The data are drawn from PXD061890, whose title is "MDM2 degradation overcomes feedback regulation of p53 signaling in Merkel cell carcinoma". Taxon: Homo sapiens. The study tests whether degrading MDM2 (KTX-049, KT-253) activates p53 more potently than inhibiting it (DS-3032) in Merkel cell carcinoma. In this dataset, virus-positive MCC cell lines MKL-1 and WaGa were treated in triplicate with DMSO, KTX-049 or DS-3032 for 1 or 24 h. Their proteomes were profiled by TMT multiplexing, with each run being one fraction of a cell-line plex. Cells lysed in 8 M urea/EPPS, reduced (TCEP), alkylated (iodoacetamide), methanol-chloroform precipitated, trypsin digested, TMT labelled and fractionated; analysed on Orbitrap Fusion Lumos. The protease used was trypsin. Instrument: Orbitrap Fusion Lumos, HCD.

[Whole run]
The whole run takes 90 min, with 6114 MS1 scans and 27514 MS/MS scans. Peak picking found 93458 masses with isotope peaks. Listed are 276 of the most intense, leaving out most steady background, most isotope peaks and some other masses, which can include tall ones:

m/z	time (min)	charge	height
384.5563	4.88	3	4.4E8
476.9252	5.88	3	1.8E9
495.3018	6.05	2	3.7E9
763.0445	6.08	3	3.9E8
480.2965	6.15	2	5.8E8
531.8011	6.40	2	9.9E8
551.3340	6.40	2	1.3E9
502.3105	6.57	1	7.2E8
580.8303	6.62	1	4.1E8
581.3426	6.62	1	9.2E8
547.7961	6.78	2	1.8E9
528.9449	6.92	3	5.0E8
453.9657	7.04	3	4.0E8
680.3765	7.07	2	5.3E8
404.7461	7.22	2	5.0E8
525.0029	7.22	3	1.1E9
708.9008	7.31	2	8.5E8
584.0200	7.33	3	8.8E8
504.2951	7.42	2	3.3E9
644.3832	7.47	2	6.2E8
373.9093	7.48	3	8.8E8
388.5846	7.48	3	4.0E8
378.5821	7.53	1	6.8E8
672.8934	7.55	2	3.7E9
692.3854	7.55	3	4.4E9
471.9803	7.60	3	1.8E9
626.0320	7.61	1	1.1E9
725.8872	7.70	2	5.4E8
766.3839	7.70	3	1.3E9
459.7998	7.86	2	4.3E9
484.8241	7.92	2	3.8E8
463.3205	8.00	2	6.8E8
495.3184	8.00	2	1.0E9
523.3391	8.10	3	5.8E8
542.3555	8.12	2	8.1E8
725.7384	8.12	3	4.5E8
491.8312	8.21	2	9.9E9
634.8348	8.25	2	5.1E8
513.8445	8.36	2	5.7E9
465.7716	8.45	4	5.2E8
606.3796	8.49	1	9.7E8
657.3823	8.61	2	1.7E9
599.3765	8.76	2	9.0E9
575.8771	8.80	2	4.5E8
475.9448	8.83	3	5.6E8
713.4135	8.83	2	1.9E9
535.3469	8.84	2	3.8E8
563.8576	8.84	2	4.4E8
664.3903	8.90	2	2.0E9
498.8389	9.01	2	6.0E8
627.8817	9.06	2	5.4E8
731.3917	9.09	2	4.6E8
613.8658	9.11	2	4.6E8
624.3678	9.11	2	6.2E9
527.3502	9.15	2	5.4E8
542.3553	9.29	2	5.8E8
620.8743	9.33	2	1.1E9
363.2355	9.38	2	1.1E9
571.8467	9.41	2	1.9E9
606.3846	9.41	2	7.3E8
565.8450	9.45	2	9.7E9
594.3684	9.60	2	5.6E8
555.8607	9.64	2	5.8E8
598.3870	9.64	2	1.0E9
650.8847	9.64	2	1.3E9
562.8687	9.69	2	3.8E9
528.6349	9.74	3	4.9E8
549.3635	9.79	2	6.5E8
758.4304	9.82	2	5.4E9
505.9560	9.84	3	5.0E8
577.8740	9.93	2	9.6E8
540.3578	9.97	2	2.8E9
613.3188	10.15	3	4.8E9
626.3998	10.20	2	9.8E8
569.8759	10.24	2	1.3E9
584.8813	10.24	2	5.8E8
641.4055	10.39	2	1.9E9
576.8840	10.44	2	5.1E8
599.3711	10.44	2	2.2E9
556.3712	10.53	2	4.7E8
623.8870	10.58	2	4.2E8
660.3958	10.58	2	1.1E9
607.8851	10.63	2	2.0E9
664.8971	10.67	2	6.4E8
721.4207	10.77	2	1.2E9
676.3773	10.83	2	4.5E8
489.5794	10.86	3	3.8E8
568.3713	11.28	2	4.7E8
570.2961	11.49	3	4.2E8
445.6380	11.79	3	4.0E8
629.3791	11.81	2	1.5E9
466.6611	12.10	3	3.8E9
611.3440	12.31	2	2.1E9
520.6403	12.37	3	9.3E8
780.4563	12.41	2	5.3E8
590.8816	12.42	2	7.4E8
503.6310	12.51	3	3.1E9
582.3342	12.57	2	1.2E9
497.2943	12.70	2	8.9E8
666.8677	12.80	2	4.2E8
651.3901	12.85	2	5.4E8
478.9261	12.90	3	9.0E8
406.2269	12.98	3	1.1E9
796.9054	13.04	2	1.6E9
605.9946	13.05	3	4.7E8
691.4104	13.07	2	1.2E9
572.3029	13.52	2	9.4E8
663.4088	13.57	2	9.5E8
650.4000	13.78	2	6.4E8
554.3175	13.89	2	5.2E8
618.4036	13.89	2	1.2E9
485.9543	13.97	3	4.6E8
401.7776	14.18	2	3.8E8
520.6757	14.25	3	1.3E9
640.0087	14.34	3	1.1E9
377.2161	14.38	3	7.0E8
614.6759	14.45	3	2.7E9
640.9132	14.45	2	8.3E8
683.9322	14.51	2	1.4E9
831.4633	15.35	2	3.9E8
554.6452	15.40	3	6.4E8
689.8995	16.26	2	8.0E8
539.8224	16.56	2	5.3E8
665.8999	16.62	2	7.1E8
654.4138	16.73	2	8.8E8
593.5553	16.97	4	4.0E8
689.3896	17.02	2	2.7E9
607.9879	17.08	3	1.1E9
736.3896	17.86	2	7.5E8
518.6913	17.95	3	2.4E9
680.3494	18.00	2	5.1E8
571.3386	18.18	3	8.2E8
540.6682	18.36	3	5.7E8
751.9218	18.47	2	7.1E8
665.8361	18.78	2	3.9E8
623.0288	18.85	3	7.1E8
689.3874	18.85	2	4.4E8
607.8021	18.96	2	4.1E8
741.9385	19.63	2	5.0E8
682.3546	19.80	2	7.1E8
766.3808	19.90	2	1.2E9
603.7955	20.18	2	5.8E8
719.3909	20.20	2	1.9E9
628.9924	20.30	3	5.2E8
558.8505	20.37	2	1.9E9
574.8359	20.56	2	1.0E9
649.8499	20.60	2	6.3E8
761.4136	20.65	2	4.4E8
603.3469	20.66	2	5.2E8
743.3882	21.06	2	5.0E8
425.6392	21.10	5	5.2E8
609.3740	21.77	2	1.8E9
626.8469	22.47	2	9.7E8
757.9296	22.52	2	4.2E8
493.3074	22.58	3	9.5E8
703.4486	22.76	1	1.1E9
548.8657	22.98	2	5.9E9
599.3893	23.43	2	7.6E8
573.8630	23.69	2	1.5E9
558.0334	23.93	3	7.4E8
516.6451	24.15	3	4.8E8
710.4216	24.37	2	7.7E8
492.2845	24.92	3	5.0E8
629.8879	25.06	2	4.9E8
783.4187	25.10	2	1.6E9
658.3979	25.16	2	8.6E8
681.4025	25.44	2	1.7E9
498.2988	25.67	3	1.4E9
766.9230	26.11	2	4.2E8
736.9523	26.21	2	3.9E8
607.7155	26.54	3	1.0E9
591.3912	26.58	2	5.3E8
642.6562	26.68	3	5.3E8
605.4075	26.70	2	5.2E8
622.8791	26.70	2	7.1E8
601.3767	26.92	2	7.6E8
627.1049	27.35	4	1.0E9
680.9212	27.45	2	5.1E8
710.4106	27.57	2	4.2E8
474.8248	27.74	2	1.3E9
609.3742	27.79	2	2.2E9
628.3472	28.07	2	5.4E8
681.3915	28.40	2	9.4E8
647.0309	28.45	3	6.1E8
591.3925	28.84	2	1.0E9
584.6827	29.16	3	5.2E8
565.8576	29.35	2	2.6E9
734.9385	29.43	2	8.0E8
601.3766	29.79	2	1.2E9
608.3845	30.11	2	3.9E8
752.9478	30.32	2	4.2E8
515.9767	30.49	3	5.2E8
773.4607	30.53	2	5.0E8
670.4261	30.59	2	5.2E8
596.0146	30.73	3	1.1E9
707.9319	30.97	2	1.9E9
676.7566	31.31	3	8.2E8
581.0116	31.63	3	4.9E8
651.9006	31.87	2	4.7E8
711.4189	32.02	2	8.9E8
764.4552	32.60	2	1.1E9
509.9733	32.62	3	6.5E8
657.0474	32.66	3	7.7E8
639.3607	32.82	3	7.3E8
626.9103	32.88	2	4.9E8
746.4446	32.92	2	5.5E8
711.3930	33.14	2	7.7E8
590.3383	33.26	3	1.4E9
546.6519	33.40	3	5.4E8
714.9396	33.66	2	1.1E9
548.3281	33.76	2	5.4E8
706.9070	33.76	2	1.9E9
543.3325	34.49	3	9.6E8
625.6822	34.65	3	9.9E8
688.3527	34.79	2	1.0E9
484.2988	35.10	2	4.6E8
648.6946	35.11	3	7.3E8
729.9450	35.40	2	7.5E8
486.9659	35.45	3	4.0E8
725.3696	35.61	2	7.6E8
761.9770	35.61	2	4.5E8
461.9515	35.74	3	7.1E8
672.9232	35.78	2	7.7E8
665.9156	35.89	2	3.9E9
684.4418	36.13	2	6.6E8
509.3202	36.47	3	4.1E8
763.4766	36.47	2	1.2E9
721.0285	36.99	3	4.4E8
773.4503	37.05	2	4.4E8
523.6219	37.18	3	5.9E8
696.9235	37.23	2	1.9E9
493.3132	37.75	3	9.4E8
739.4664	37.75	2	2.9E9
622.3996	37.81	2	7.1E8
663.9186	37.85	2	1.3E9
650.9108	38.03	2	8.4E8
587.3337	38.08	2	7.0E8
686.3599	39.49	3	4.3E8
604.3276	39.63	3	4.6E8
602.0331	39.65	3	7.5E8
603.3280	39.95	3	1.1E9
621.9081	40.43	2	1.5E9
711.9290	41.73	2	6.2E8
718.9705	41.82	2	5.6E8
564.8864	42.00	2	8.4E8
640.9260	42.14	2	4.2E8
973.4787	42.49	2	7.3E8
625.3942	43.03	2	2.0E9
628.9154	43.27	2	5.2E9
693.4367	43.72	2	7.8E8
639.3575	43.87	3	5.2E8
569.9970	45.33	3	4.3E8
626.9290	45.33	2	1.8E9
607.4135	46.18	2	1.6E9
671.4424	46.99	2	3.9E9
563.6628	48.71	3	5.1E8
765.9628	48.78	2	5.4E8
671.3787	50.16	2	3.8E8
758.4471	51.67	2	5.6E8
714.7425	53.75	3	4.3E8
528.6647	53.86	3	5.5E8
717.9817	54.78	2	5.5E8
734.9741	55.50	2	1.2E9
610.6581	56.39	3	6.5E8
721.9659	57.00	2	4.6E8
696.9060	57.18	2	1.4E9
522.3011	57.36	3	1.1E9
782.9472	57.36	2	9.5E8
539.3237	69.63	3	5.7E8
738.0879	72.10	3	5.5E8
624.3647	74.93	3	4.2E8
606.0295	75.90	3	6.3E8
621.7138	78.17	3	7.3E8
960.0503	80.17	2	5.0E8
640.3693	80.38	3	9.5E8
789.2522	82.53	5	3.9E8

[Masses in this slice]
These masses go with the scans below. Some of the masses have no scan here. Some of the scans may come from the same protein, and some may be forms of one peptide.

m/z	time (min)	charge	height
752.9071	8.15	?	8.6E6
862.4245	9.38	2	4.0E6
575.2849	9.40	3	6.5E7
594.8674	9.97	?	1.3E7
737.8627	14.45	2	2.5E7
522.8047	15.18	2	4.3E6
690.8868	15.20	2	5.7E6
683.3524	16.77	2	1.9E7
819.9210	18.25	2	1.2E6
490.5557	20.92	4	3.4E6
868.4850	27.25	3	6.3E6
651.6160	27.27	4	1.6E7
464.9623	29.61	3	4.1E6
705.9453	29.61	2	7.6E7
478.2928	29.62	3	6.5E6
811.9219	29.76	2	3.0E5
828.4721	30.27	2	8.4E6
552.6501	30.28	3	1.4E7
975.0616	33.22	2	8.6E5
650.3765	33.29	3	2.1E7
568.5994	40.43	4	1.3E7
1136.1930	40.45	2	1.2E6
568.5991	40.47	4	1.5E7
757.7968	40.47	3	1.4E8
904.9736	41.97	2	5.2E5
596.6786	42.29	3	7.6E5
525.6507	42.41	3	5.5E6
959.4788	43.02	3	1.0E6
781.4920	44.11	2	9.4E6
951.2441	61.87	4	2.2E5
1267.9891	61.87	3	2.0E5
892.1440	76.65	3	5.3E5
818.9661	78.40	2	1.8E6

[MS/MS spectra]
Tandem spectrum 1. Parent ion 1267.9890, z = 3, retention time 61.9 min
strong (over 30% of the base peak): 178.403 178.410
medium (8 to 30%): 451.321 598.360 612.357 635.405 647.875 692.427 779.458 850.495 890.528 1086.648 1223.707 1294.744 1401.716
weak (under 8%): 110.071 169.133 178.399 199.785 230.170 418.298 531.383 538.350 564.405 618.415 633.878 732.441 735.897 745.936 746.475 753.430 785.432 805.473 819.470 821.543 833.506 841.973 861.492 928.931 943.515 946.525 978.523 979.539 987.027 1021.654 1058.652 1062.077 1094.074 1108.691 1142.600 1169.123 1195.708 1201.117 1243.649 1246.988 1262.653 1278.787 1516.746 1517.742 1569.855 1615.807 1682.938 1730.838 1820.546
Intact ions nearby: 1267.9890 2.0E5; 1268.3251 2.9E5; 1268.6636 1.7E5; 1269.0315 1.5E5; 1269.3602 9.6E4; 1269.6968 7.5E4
Candidate sequences: {"(+304.21)-LLSQSGPVHAPVFTM(+15.99)SVDVDGTTYEASGPSK(+304.21)": "99%"}
Source protein: Spermatid perinuclear RNA-binding protein (STRBP, Q96SI9)
Explained peaks:
Imm-H: 110.071
b1: 418.298
y1: 451.321
b2: 531.383
y2: 538.350
b9++: 612.357
b3: 618.415
y3: 635.405
b10++: 647.875
y4: 692.427
b12++: 745.936
b4: 746.475
y5: 779.458
b13++: 819.470
b5: 833.506
y6: 850.495
b6: 890.528
b15++: 943.515
b16-NH3++: 978.523
y7: 979.539
b16++: 987.027
a8: 1058.652
b8: 1086.648
b18++: 1094.074
y8: 1142.600
a9: 1195.708
b20++: 1201.117
b9: 1223.707
y9: 1243.649
b10: 1294.744
y11: 1401.716
y12: 1516.746
y12 M+1: 1517.742
y13: 1615.807
y14: 1730.838
Probable second peptide in the scan: (+304.21)-K(+304.21)GEQM(+15.99)NSAVLPEM(+15.99)ENQVAVSSLSAVIK(+304.21) [z=3] - y2 564.405, y5 821.543, y7 1021.654, y8 1108.691, y10 1278.787, b9 1569.855, b10 1682.938

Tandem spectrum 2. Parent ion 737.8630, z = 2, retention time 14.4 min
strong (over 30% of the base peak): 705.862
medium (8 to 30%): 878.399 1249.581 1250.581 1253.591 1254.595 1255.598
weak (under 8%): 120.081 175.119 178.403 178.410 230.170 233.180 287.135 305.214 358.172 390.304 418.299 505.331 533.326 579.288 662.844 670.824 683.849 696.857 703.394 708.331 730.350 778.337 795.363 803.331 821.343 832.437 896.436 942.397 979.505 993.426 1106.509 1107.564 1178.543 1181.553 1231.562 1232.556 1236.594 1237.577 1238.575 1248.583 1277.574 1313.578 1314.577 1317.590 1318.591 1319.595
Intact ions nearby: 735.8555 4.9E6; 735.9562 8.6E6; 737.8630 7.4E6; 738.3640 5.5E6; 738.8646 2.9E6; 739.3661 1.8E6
Candidate sequences: {"(+304.21)-LDM(+15.99)SEFQER": "90%"}
Source protein: Mitochondrial disaggregase (CLPB, Q9H078)
Explained peaks:
Imm-F: 120.081
y1: 175.119
y2-NH3: 287.135
cleaved tag: 305.214
a1: 390.304
b1: 418.299
a2: 505.331
b2: 533.326
y4: 579.288
b4-CH4SO: 703.394
p-CH4SO++: 705.862
y5: 708.331
y6-NH3: 778.337
y6: 795.363
b5-CH4SO: 832.437
y7-CH4SO: 878.399
b5: 896.436
y7: 942.397
b6-CH4SO: 979.505
y8-CH4SO: 993.426
b7-CH4SO: 1107.564

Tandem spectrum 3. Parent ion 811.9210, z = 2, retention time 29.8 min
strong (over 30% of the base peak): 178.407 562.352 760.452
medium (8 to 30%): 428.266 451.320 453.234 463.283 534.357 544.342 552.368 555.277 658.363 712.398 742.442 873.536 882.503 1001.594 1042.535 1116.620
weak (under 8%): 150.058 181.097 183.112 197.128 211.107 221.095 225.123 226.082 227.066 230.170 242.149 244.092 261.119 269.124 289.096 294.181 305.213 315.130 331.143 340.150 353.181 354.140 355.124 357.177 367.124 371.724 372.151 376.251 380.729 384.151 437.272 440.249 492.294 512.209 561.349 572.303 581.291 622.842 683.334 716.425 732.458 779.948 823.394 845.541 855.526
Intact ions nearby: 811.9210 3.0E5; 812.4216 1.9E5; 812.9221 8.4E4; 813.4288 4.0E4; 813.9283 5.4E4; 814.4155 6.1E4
Candidate sequences: {"(+304.21)-ASVPTIQDQASAM": "99%"}
Source protein: Talin-1 (TLN1, Q9Y490)
Explained peaks:
y1: 150.058
y2: 221.095
cleaved tag: 305.213
int DQA: 315.130
int IQD: 357.177
int QDQ: 372.151
b1: 376.251
int PTIQ: 440.249
b2: 463.283
a3: 534.357
b3-H2O: 544.342
int PTIQD: 555.277
b3: 562.352
int PTIQDQ: 683.334
a5: 732.458
b5-H2O: 742.442
b5: 760.452
a6: 845.541
b6-H2O: 855.526
b6: 873.536
b7: 1001.594
b8: 1116.620

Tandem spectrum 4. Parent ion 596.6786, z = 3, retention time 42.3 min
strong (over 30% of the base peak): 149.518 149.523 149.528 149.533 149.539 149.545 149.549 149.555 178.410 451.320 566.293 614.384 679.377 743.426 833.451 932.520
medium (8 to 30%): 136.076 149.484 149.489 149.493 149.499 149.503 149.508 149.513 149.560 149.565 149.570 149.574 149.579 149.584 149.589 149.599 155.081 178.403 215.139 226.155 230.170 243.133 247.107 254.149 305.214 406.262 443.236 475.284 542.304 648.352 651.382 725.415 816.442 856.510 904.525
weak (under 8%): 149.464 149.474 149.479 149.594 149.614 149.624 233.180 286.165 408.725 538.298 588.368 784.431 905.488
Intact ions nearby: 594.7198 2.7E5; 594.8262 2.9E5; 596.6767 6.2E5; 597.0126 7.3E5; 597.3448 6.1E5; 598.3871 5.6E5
Candidate sequences: {"(+304.21)-TC(+57.02)IPGVIEYK(+304.21)": "99%"}
Source protein: Developmentally-regulated GTP-binding protein 2 (DRG2, P55039)
Explained peaks:
Imm-Y: 136.076
int PGV: 254.149
cleaved tag: 305.214
b1: 406.262
y1: 451.320
a2: 538.298
b2: 566.293
y2: 614.384
a3: 651.382
b3: 679.377
y3-H2O: 725.415
y3: 743.426
b5: 833.451
y4: 856.510
a6: 904.525
b6: 932.520

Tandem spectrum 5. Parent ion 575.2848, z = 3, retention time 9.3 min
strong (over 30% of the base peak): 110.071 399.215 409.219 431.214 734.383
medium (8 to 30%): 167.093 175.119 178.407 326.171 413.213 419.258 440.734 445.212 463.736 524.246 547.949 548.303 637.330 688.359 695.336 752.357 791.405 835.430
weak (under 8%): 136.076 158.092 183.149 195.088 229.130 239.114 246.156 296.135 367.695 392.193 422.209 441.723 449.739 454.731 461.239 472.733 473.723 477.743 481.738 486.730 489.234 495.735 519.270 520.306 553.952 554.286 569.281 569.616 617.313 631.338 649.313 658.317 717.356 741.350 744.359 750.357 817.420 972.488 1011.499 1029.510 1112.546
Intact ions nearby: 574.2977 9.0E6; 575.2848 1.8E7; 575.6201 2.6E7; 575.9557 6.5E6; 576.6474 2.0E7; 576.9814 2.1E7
Candidate sequences: {"(+304.21)-NEM(+15.99)GHTPLDYAR": "99%"}
Source protein: Mitochondrial disaggregase (CLPB, Q9H078)
Explained peaks:
Imm-H: 110.071
Imm-Y: 136.076
y1-NH3: 158.092
int GH-CO: 167.093
y1: 175.119
int GH: 195.088
y2-NH3: 229.130
int HT: 239.114
y2: 246.156
int GHT: 296.135
int PLD: 326.171
y6++: 367.695
y3-NH3: 392.193
y3: 409.219
b1: 419.258
b5++: 445.212
y8-H2O++: 477.743
b6-H2O++: 486.730
int PLDY: 489.234
b6++: 495.735
a2: 520.306
y4: 524.246
b2: 548.303
p-CH4SO+++: 553.952
p-CH4SO+++ M+1: 554.286
p-H2O+++: 569.281
p-H2O+++ M+1: 569.616
b3-CH4SO: 631.338
y5: 637.330
b9-H2O++: 649.313
b9++: 658.317
b4-CH4SO: 688.359
b3: 695.336
y6-NH3: 717.356
y6: 734.383
b4: 752.357
y7-H2O: 817.420
y7: 835.430
y8: 972.488
y9-H2O: 1011.499
y9: 1029.510
y10-CH4SO: 1112.546

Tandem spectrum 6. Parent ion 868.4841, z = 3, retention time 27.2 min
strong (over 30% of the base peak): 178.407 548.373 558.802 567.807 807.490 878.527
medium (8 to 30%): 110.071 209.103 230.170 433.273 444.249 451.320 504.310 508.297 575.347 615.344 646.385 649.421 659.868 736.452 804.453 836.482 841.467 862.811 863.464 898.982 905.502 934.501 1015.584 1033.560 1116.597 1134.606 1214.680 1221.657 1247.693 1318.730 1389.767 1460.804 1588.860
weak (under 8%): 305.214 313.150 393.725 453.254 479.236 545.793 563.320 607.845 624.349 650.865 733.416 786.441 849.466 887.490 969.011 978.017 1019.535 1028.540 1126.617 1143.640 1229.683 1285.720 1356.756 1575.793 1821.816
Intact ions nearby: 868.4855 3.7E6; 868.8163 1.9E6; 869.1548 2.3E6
Candidate sequences: {"(+304.21)-QAAASATQTIAAAQHAASTPK(+304.21)": "99%"}
Source protein: Talin-1 (TLN1, Q9Y490)
Explained peaks:
Imm-H: 110.071
int HA: 209.103
cleaved tag: 305.214
b1: 433.273
int TQTI: 444.249
y1: 451.320
b2: 504.310
y7++: 508.297
y2: 548.373
y8-H2O++: 563.320
b3: 575.347
y9++: 607.845
b4: 646.385
y3: 649.421
b5: 733.416
y4: 736.452
b6-H2O: 786.441
b6: 804.453
y5: 807.490
y14-NH3++: 841.467
p-NH3+++: 862.811
b15++: 863.464
y6: 878.527
b7-H2O: 887.490
b16++: 898.982
b7: 905.502
b17++: 934.501
b18-H2O++: 969.011
b18++: 978.017
y7: 1015.584
b19-H2O++: 1019.535
b19++: 1028.540
b8: 1033.560
b9-H2O: 1116.597
y8-NH3: 1126.617
b9: 1134.606
y8: 1143.640
y9: 1214.680
b10-H2O: 1229.683
b10: 1247.693
y10: 1285.720
b11: 1318.730
y11: 1356.756
b12: 1389.767
b13: 1460.804
b14: 1588.860

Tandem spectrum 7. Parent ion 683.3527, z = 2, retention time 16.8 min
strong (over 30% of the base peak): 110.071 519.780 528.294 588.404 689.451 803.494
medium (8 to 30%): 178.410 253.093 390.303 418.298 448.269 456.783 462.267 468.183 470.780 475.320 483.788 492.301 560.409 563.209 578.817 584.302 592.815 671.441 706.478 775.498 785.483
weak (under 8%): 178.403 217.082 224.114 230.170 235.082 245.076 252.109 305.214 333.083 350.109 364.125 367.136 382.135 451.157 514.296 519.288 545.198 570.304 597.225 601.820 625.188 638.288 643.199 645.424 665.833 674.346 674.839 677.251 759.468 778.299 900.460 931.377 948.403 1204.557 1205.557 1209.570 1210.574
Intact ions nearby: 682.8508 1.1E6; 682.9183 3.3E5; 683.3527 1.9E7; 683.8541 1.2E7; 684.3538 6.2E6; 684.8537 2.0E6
Candidate sequences: {"(+304.21)-IGITNHDEY": "99%"}
Source protein: Talin-1 (TLN1, Q9Y490)
Explained peaks:
Imm-H: 110.071
int DE-CO: 217.082
int NH-CO: 224.114
int DE: 245.076
int NH: 252.109
int HD: 253.093
cleaved tag: 305.214
int HDE-H2O: 364.125
int NHD: 367.136
int HDE: 382.135
a1: 390.303
b1: 418.298
b6-NH3++: 462.267
int TNHD: 468.183
b6++: 470.780
b2: 475.320
b7-H2O++: 519.288
b7-NH3++: 519.780
b7++: 528.294
y4-H2O: 545.198
a3: 560.409
y4: 563.209
b8-NH3++: 584.302
b3: 588.404
b8++: 592.815
b4-H2O: 671.441
p-H2O++: 674.346
p-NH3++: 674.839
y5: 677.251
b4: 689.451
a5: 775.498
y6: 778.299
b5-H2O: 785.483
b5: 803.494
y8-NH3: 931.377
y8: 948.403

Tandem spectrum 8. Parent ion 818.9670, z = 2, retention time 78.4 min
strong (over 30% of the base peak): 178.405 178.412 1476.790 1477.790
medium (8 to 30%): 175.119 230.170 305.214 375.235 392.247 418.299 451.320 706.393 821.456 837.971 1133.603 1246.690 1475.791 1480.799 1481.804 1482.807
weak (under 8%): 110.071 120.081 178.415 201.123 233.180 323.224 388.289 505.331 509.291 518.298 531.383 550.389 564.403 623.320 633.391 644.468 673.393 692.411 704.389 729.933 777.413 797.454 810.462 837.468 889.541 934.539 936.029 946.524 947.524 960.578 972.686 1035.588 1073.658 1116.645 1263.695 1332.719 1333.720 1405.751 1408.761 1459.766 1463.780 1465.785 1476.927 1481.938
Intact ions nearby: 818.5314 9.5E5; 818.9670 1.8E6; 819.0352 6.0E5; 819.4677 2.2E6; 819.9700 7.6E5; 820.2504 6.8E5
Candidate sequences: {"(+304.21)-SLWEITVESLR": "90%"}
Source protein: Helicase POLQ-like (HELQ, Q8TDG4)
Explained peaks:
y1: 175.119
cleaved tag: 305.214
y3: 375.235
b1: 392.247
b2: 505.331
b3-H2O: 673.393
y6: 704.389
p-NH3++: 810.462
y8: 946.524
y8 M+1: 947.524

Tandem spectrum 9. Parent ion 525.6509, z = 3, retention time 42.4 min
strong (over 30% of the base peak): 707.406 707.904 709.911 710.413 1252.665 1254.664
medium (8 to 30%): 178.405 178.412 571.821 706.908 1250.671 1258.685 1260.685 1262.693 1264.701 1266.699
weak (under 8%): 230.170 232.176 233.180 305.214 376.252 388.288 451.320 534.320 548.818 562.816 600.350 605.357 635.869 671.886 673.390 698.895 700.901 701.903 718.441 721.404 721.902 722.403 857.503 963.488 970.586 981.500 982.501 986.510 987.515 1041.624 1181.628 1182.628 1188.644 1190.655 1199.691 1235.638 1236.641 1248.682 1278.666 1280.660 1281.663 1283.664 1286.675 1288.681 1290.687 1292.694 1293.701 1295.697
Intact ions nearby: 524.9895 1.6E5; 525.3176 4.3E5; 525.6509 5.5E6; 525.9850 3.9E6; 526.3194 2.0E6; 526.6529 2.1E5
Candidate sequences: no peptide assigned

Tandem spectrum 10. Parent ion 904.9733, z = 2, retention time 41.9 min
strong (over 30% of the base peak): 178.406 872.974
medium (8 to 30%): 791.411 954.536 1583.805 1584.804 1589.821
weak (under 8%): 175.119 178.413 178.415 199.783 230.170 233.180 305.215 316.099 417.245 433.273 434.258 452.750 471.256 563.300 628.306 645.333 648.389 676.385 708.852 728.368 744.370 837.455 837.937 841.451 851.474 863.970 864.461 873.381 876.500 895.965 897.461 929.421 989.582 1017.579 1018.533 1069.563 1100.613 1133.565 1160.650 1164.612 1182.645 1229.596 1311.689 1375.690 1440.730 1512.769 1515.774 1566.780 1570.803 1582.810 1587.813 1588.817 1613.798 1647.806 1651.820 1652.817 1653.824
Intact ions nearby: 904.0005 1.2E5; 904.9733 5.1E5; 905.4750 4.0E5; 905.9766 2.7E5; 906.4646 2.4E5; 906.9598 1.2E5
Candidate sequences: {"(+304.21)-EEIDILM(+15.99)NNIER": "90%"}
Source protein: Cyclin-D-binding Myb-like transcription factor 1 (DMTF1, Q9Y222)
Explained peaks:
y1: 175.119
cleaved tag: 305.215
y3: 417.245
b1: 434.258
b2: 563.300
y5-NH3: 628.306
y5: 645.333
a3: 648.389
b3: 676.385
y6-CH4SO: 728.368
b4: 791.411
y7-CH4SO: 841.451
p-CH4SO++: 872.974
p-H2O++: 895.965
y8-CH4SO: 954.536
a6: 989.582
b6: 1017.579
y8: 1018.533
y9-CH4SO: 1069.563
b7-CH4SO: 1100.613
y9: 1133.565
b7: 1164.612
y10-CH4SO: 1182.645
y11-CH4SO: 1311.689
y11: 1375.690

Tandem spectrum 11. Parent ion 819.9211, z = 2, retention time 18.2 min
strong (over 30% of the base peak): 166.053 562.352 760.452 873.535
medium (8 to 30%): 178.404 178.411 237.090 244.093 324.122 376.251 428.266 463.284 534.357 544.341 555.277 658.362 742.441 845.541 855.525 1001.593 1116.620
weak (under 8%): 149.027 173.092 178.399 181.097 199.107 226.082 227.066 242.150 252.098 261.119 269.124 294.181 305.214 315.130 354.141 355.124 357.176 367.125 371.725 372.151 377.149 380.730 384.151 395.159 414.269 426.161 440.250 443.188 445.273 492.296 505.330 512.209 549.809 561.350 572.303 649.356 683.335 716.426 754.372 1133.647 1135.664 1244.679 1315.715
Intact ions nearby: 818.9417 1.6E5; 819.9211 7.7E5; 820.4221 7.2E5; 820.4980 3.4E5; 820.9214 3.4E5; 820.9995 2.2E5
Against scan 3, this peptide measures about 16.00 Da heavier. Shared peaks include that scan's b1, b2, b3, b5, b6, b7 and b8. Shifted by that mass: scan 3's y1 to 166.053, y2 to 237.090.
Candidate sequences: {"(+304.21)-ASVPTIQDQASAM(+15.99)": "99%"}
Source protein: Talin-1 (TLN1, Q9Y490)
Explained peaks:
y1: 166.053
y2-CH4SO: 173.092
int PT-H2O: 181.097
int PT: 199.107
y2: 237.090
int IQ: 242.150
int QD: 244.093
cleaved tag: 305.214
int DQA: 315.130
y3: 324.122
int IQD: 357.176
int QDQ: 372.151
b1: 376.251
y4-H2O: 377.149
y4: 395.159
int PTIQ: 440.250
int QDQA: 443.188
b2-H2O: 445.273
b2: 463.284
a3: 534.357
b3-H2O: 544.341
int PTIQD: 555.277
b3: 562.352
int PTIQDQ: 683.335
b5-H2O: 742.441
b5: 760.452
a6: 845.541
b6-H2O: 855.525
b6: 873.535
b7: 1001.593
b8: 1116.620
b9: 1244.679
b10: 1315.715

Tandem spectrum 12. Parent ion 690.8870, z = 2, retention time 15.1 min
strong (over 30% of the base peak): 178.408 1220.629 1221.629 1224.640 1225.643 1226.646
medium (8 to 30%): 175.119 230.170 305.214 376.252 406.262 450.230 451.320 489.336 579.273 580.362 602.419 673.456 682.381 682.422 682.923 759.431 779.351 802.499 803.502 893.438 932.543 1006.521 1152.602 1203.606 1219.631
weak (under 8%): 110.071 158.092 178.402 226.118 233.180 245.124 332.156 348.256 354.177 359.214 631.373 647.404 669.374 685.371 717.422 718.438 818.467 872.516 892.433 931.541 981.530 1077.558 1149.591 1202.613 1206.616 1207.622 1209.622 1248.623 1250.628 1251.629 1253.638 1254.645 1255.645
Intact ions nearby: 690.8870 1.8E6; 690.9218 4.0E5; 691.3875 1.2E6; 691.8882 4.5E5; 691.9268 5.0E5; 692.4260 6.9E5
Candidate sequences: {"(+304.21)-ALIAEETSSR": "99%"}
Source protein: TBC1 domain family member 8 (TBC1D8, O95759)
Explained peaks:
y1-NH3: 158.092
y1: 175.119
y2-NH3: 245.124
cleaved tag: 305.214
y3-NH3: 332.156
a1: 348.256
b1: 376.252
y4: 450.230
b2: 489.336
y5: 579.273
b3: 602.419
b4: 673.456
y7: 779.351
b5: 802.499
y8: 892.433
b6: 931.541

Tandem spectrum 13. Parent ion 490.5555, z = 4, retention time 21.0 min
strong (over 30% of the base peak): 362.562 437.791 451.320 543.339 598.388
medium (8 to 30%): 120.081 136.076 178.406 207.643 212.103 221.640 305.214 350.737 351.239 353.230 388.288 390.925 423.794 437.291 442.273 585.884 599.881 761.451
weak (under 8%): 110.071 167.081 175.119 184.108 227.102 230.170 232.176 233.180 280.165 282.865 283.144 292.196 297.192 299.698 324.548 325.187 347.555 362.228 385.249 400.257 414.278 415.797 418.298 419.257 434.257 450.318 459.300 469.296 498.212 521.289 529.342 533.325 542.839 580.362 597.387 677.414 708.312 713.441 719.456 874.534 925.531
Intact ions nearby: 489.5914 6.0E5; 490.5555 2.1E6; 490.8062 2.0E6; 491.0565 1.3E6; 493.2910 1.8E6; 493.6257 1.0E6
Candidate sequences: {"(+304.21)-HK(+304.21)PNIYFK(+304.21)": "99%"}
Source protein: Developmentally-regulated GTP-binding protein 2 (DRG2, P55039)
Explained peaks:
Imm-H: 110.071
Imm-F: 120.081
Imm-Y: 136.076
int PN-CO: 184.108
int PN: 212.103
b1++: 221.640
b2+++: 292.196
y2++: 299.698
cleaved tag: 305.214
b3+++: 324.548
int PNI: 325.187
b4+++: 362.562
b5+++: 400.257
a1: 414.278
b2++: 437.791
b1: 442.273
y1: 451.320
b4++: 543.339
y2: 598.388
b5++: 599.881
y3: 761.451
y4: 874.534

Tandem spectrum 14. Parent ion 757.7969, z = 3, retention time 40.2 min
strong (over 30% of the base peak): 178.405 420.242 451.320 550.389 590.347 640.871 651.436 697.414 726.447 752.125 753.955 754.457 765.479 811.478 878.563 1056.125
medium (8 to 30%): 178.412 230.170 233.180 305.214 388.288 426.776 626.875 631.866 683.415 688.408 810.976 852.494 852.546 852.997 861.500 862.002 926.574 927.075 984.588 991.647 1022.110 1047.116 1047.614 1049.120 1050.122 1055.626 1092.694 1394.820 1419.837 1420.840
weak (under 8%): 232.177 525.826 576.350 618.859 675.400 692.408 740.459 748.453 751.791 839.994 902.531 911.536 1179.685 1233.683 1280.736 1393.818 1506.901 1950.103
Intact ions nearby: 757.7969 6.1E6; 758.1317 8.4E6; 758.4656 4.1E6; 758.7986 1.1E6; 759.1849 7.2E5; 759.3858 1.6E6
Candidate sequences: {"(+304.21)-DK(+304.21)PTETLLNTVK(+304.21)": "99%"}
Source protein: Spermatid perinuclear RNA-binding protein (STRBP, Q96SI9)
Explained peaks:
cleaved tag: 305.214
b1: 420.242
b2++: 426.776
y1: 451.320
b4++: 525.826
y2: 550.389
b5++: 590.347
b6-H2O++: 631.866
b6++: 640.871
y3: 651.436
b7-H2O++: 688.408
b7++: 697.414
y4-NH3: 748.453
p-H2O+++: 751.791
p-NH3+++: 752.125
b8++: 753.955
b8++ M+1: 754.457
y4: 765.479
b9++: 810.976
b9++ M+1: 811.478
b10-H2O++: 852.494
b2: 852.546
b10++: 861.500
b10++ M+1: 862.002
y5: 878.563
y11++: 926.574
y6: 991.647
y7: 1092.694
b5: 1179.685
b6: 1280.736
b7: 1393.818
b7 M+1: 1394.820
y10: 1419.837
y10 M+1: 1420.840
b8: 1506.901

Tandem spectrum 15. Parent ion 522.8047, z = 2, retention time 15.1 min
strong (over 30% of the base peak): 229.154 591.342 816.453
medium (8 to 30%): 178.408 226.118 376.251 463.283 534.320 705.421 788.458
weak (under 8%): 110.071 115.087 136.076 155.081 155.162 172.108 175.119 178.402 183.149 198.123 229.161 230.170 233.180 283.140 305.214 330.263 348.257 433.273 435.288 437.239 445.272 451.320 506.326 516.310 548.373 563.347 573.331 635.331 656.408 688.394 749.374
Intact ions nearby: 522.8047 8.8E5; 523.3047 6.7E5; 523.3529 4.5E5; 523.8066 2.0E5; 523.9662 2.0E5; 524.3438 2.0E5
Candidate sequences: {"(+304.21)-ASAGPQPL": "99%"}
Source protein: Talin-1 (TLN1, Q9Y490)
Explained peaks:
int GP: 155.081
int PQ-CO: 198.123
int PQ: 226.118
y2: 229.154
int GPQ: 283.140
cleaved tag: 305.214
a1: 348.257
b1: 376.251
a2: 435.288
y4-NH3: 437.239
b2-H2O: 445.272
b2: 463.283
a3: 506.326
b3-H2O: 516.310
b3: 534.320
a4: 563.347
b4-H2O: 573.331
b4: 591.342
b5: 688.394
a6: 788.458
b6: 816.453

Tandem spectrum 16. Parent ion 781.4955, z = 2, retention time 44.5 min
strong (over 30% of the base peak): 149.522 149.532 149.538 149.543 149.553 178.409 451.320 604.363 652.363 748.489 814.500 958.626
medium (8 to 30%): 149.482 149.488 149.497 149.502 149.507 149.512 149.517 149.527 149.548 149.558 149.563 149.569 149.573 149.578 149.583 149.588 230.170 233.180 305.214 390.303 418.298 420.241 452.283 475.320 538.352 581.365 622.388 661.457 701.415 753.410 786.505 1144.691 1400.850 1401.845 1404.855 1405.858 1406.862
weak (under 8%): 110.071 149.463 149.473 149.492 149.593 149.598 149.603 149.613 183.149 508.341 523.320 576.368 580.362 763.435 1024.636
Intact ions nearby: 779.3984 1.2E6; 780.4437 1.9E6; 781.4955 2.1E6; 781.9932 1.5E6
Candidate sequences: {"(+304.21)-LGEPIPISK(+304.21)": "99%"}
Source protein: Fumarylacetoacetase (FAH, P16930)
Explained peaks:
cleaved tag: 305.214
a1: 390.303
b1: 418.298
y1: 451.320
b2: 475.320
y2: 538.352
a3: 576.368
b3: 604.363
b4: 701.415
y4: 748.489
a5: 786.505
b5: 814.500
y6: 958.626
b7: 1024.636
y8: 1144.691

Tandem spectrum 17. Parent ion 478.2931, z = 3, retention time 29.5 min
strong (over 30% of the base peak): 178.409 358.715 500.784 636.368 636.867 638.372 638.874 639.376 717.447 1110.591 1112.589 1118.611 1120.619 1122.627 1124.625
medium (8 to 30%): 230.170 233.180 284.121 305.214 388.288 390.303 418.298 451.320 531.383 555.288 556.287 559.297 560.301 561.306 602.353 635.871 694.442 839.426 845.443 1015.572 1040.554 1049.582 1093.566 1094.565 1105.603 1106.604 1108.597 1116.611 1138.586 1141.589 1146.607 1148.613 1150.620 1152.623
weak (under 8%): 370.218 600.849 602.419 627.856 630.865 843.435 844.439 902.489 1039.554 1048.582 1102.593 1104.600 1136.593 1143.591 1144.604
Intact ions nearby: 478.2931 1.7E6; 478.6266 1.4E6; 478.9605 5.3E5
Candidate sequences: {"(+304.21)-ILADATAK(+304.21) with a sodium ion in place of a proton (+21.982 Da); the site is not settled": "40%"}
Source protein: Talin-1 (TLN1, Q9Y490), if the peptide is right
Explained peaks:
cleaved tag: 305.214
a1: 390.303
b1: 418.298
y1: 451.320
b2: 531.383
b3: 602.419
y4: 694.442
y6: 902.489
y7: 1015.572

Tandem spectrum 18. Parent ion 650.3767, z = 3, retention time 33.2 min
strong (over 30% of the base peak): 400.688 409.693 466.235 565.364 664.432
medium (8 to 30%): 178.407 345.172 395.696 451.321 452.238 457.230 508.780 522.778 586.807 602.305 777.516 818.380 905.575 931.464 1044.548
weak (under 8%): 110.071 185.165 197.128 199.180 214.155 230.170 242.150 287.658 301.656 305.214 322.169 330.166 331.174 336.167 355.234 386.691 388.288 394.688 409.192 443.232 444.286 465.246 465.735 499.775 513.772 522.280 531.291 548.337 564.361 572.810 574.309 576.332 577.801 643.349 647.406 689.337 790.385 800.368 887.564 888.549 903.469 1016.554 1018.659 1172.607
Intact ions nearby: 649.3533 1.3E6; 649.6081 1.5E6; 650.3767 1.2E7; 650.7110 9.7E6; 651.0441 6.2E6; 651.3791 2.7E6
Candidate sequences: {"(+304.21)-C(+57.02)HSELIQLVNK(+304.21)": "99%"}
Source protein: Mitochondrial disaggregase (CLPB, Q9H078)
Explained peaks:
Imm-H: 110.071
int IQ-CO: 214.155
int IQ: 242.150
b2++: 301.656
cleaved tag: 305.214
int SEL: 330.166
b3-H2O++: 336.167
b3++: 345.172
int LIQ: 355.234
b4-H2O++: 400.688
b4++: 409.693
y1: 451.321
b5-H2O++: 457.230
b1: 465.246
b5++: 466.235
b6-H2O++: 513.772
b6++: 522.778
y2-NH3: 548.337
y2: 565.364
a2: 574.309
b7-H2O++: 577.801
b7++: 586.807
b2: 602.305
b8++: 643.349
y3-NH3: 647.406
y3: 664.432
b3: 689.337
y4: 777.516
a4: 790.385
b4-H2O: 800.368
b4: 818.380
y5-NH3: 888.549
a5: 903.469
y5: 905.575
b5: 931.464
a6: 1016.554
y6: 1018.659
b6: 1044.548
b7: 1172.607

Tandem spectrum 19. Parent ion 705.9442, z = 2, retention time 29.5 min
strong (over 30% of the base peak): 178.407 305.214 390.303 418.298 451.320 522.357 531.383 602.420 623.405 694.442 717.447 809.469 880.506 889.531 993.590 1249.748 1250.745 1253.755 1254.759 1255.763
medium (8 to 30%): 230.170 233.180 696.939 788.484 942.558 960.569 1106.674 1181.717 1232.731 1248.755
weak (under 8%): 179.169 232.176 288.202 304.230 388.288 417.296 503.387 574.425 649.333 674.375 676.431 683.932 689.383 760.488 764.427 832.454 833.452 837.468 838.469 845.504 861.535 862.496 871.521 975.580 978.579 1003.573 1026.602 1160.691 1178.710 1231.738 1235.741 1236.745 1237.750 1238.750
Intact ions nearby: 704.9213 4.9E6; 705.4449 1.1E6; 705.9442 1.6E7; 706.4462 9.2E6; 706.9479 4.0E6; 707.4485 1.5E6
Candidate sequences: {"(+304.21)-ILADATAK(+304.21)": "99%"}
Source protein: Talin-1 (TLN1, Q9Y490)
Explained peaks:
cleaved tag: 305.214
a1: 390.303
b1: 418.298
y1: 451.320
a2: 503.387
y2: 522.357
b2: 531.383
a3: 574.425
b3: 602.420
y3: 623.405
y4-H2O: 676.431
y4: 694.442
p-H2O++: 696.939
b4: 717.447
a5: 760.488
b5: 788.484
y5: 809.469
a6: 861.535
y6-H2O: 862.496
b6-H2O: 871.521
y6: 880.506
b6: 889.531
b7-H2O: 942.558
b7: 960.569
y7-H2O: 975.580
y7: 993.590

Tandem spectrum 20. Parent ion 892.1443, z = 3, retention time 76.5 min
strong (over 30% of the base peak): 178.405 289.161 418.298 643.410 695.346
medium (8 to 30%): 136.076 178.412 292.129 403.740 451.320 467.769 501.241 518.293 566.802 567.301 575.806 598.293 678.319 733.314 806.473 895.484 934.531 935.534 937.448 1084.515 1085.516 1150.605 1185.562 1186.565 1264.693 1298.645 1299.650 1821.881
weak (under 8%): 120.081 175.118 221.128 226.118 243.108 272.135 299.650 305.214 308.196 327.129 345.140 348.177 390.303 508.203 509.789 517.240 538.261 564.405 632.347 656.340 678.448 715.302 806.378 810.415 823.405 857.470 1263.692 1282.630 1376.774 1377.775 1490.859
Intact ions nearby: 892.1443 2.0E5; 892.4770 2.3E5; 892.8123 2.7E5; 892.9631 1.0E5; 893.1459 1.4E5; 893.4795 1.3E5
Candidate sequences: {"(+304.21)-LPQYQTDLLLTFNQPPPDNR": "99%"}
Source protein: Ran guanine nucleotide release factor (RANGRF, Q9HD47)
Explained peaks:
Imm-F: 120.081
Imm-Y: 136.076
y1: 175.118
int PQ: 226.118
int NQ: 243.108
y2-NH3: 272.135
y2: 289.161
int QY: 292.129
y5++: 299.650
cleaved tag: 305.214
int PDN: 327.129
int QTD: 345.140
y6++: 348.177
a1: 390.303
b1: 418.298
y4: 501.241
int YQTD: 508.203
int PQYQ: 517.240
y5: 598.293
b3: 643.410
y6-NH3: 678.319
y6: 695.346
int PQYQTD: 733.314
y7-NH3: 806.378
b4: 806.473
y7: 823.405
b5: 934.531
b5 M+1: 935.534
y8: 937.448
y9: 1084.515
y9 M+1: 1085.516
b7: 1150.605
y10: 1185.562
y10 M+1: 1186.565
b8: 1263.692
y11: 1298.645
y11 M+1: 1299.650
b9: 1376.774
b9 M+1: 1377.775

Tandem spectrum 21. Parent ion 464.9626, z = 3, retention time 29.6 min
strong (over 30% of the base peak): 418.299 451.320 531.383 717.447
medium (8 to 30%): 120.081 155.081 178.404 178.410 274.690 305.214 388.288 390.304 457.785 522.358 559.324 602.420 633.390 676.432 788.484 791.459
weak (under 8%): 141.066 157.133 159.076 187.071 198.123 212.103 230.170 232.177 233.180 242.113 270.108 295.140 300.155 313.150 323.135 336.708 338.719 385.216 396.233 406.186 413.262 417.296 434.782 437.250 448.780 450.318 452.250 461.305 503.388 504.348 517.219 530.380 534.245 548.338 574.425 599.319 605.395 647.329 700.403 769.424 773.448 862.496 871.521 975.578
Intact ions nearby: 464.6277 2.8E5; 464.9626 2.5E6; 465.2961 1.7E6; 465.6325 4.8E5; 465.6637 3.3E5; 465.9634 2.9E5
Compared with scan 19, the neutral mass is about 18.01 Da lighter. Shared peaks include scan 19's b1, b2, b3, b4, b5, y1 and y2. Shifted by that mass: that scan's b6 to 871.521, y3 to 605.395, y4 to 676.432, y5 to 791.459, y6 to 862.496.
Candidate sequences: {"(+304.21)-ILADAT(-18.01)AK(+304.21)": "90%"}
Source protein: Talin-1 (TLN1, Q9Y490)
Explained peaks:
int AT(-18.01): 155.081
int AD-CO: 159.076
int AD: 187.071
int DAT(-18.01): 270.108
int LAD: 300.155
cleaved tag: 305.214
y4++: 338.719
a1: 390.304
y5++: 396.233
b1: 418.299
y1: 451.320
a2: 503.388
y2-H2O: 504.348
y2: 522.358
b2: 531.383
a3: 574.425
b3: 602.420
y3: 605.395
y4: 676.432
b4: 717.447
y5-H2O: 773.448
b5: 788.484
y5: 791.459
y6: 862.496
b6: 871.521
y7: 975.578

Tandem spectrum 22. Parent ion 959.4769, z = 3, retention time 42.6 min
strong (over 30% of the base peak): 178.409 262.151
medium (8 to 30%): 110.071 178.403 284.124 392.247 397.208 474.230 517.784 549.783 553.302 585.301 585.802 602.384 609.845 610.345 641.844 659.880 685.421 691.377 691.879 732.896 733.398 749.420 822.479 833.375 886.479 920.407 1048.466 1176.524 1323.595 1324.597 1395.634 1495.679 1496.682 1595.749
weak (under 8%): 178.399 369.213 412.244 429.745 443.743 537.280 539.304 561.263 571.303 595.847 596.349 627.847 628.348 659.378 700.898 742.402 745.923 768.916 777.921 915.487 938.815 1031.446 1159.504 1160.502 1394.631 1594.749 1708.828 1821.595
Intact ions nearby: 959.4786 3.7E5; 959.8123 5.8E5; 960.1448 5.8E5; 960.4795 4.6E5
Candidate sequences: {"(+304.21)-SPLM(+15.99)HPDALVTAFQQSGSQSPDSR": "99%"}
Source protein: TBC1 domain family member 8 (TBC1D8, O95759)
Explained peaks:
Imm-H: 110.071
y2: 262.151
int PDA: 284.124
b1: 392.247
int PDAL: 397.208
b5++: 443.743
y4: 474.230
b7++: 549.783
y5: 561.263
b8++: 585.301
b8++ M+1: 585.802
b3: 602.384
b9++: 641.844
b4-CH4SO: 685.421
b10++: 691.377
b10++ M+1: 691.879
b11-H2O++: 732.896
b11-H2O++ M+1: 733.398
b4: 749.420
b5-CH4SO: 822.479
y8: 833.375
b5: 886.479
y9: 920.407
y10-NH3: 1031.446
y10: 1048.466
y11-NH3: 1159.504
y11-NH3 M+1: 1160.502
y11: 1176.524
y12: 1323.595
y12 M+1: 1324.597
y13: 1394.631
y14: 1495.679
y14 M+1: 1496.682
y15: 1594.749
y15 M+1: 1595.749

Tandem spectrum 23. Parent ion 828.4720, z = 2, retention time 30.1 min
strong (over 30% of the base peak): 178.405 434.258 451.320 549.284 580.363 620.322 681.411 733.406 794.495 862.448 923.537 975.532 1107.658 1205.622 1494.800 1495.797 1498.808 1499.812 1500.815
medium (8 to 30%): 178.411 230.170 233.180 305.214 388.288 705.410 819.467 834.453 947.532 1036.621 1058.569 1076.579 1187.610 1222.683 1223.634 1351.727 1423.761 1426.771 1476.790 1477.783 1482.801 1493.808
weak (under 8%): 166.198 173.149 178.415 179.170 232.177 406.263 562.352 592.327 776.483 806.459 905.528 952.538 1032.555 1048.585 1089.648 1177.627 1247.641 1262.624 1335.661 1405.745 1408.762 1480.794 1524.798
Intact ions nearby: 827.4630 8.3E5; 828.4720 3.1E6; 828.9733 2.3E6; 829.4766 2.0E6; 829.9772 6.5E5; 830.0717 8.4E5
Candidate sequences: {"(+304.21)-EDALELTEK(+304.21)": "99%"}
Source protein: Nucleolar protein 14 (NOP14, P78316)
Explained peaks:
cleaved tag: 305.214
a1: 406.263
b1: 434.258
y1: 451.320
b2: 549.284
y2-H2O: 562.352
y2: 580.363
a3: 592.327
b3: 620.322
y3: 681.411
a4: 705.410
b4: 733.406
y4-H2O: 776.483
y4: 794.495
p-H2O++: 819.467
a5: 834.453
b5: 862.448
y5-H2O: 905.528
y5: 923.537
a6: 947.532
b6: 975.532
y6: 1036.621
a7: 1048.585
b7-H2O: 1058.569
b7: 1076.579
y7-H2O: 1089.648
y7: 1107.658
a8: 1177.627
b8-H2O: 1187.610
b8: 1205.622
y8: 1222.683

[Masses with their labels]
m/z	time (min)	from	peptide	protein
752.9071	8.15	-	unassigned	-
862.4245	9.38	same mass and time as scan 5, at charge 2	(+304.21)-NEM(+15.99)GHTPLDYAR	CLPB
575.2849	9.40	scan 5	(+304.21)-NEM(+15.99)GHTPLDYAR	CLPB
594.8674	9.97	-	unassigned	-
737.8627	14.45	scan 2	(+304.21)-LDM(+15.99)SEFQER	CLPB
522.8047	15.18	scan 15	(+304.21)-ASAGPQPL	TLN1
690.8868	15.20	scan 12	(+304.21)-ALIAEETSSR	TBC1D8
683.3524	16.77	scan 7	(+304.21)-IGITNHDEY	TLN1
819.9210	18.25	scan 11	(+304.21)-ASVPTIQDQASAM(+15.99)	TLN1
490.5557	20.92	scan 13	(+304.21)-HK(+304.21)PNIYFK(+304.21)	DRG2
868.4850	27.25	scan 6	(+304.21)-QAAASATQTIAAAQHAASTPK(+304.21)	TLN1
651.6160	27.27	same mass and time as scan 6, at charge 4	(+304.21)-QAAASATQTIAAAQHAASTPK(+304.21)	TLN1
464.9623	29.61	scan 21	(+304.21)-ILADAT(-18.01)AK(+304.21)	TLN1
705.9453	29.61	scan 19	(+304.21)-ILADATAK(+304.21)	TLN1
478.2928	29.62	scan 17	(+304.21)-ILADATAK(+304.21) with a sodium ion in place of a proton (+21.982 Da) (unlocalised) (only a guess)	TLN1, if the peptide is right
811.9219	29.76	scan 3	(+304.21)-ASVPTIQDQASAM	TLN1
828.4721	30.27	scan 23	(+304.21)-EDALELTEK(+304.21)	NOP14
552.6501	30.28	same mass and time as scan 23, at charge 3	(+304.21)-EDALELTEK(+304.21)	NOP14
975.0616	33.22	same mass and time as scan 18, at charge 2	(+304.21)-C(+57.02)HSELIQLVNK(+304.21)	CLPB
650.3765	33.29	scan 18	(+304.21)-C(+57.02)HSELIQLVNK(+304.21)	CLPB
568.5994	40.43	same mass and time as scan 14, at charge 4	(+304.21)-DK(+304.21)PTETLLNTVK(+304.21)	STRBP
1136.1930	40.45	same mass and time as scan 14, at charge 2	(+304.21)-DK(+304.21)PTETLLNTVK(+304.21)	STRBP
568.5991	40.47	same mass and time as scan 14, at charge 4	(+304.21)-DK(+304.21)PTETLLNTVK(+304.21)	STRBP
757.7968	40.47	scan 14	(+304.21)-DK(+304.21)PTETLLNTVK(+304.21)	STRBP
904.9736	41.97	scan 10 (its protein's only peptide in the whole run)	(+304.21)-EEIDILM(+15.99)NNIER	DMTF1 (rests on one peptide)
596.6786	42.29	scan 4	(+304.21)-TC(+57.02)IPGVIEYK(+304.21)	DRG2
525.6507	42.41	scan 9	unassigned	-
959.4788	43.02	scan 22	(+304.21)-SPLM(+15.99)HPDALVTAFQQSGSQSPDSR	TBC1D8
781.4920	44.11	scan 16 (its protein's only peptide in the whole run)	(+304.21)-LGEPIPISK(+304.21)	FAH (rests on one peptide)
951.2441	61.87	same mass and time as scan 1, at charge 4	(+304.21)-LLSQSGPVHAPVFTM(+15.99)SVDVDGTTYEASGPSK(+304.21)	STRBP
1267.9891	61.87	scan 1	(+304.21)-LLSQSGPVHAPVFTM(+15.99)SVDVDGTTYEASGPSK(+304.21)	STRBP
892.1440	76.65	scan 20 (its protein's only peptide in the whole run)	(+304.21)-LPQYQTDLLLTFNQPPPDNR	RANGRF (rests on one peptide)
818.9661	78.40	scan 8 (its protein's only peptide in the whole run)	(+304.21)-SLWEITVESLR	HELQ (rests on one peptide)

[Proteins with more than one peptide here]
- Scans 1 and 14: 2 peptides of Spermatid perinuclear RNA-binding protein (STRBP, Q96SI9). These scans cover residues 111-122 and 406-436 of its 672 residues.
- Scans 2, 5 and 18: 3 peptides of Mitochondrial disaggregase (CLPB, Q9H078). These scans cover residues 296-307, 409-417 and 572-582 of its 707 residues.
- Scans 3, 6, 7, 11, 15, 19 and 21: 5 peptides of Talin-1 (TLN1, Q9Y490). These scans cover residues 119-127, 862-869, 923-951 and 1006-1018 of its 2541 residues. Scan 17 may belong here too.
- Scans 4 and 13: 2 peptides of Developmentally-regulated GTP-binding protein 2 (DRG2, P55039). These scans cover residues 98-107 and 173-180 of its 364 residues.
- Scans 12 and 22: 2 peptides of TBC1 domain family member 8 (TBC1D8, O95759). These scans cover residues 120-129 and 445-468 of its 1140 residues.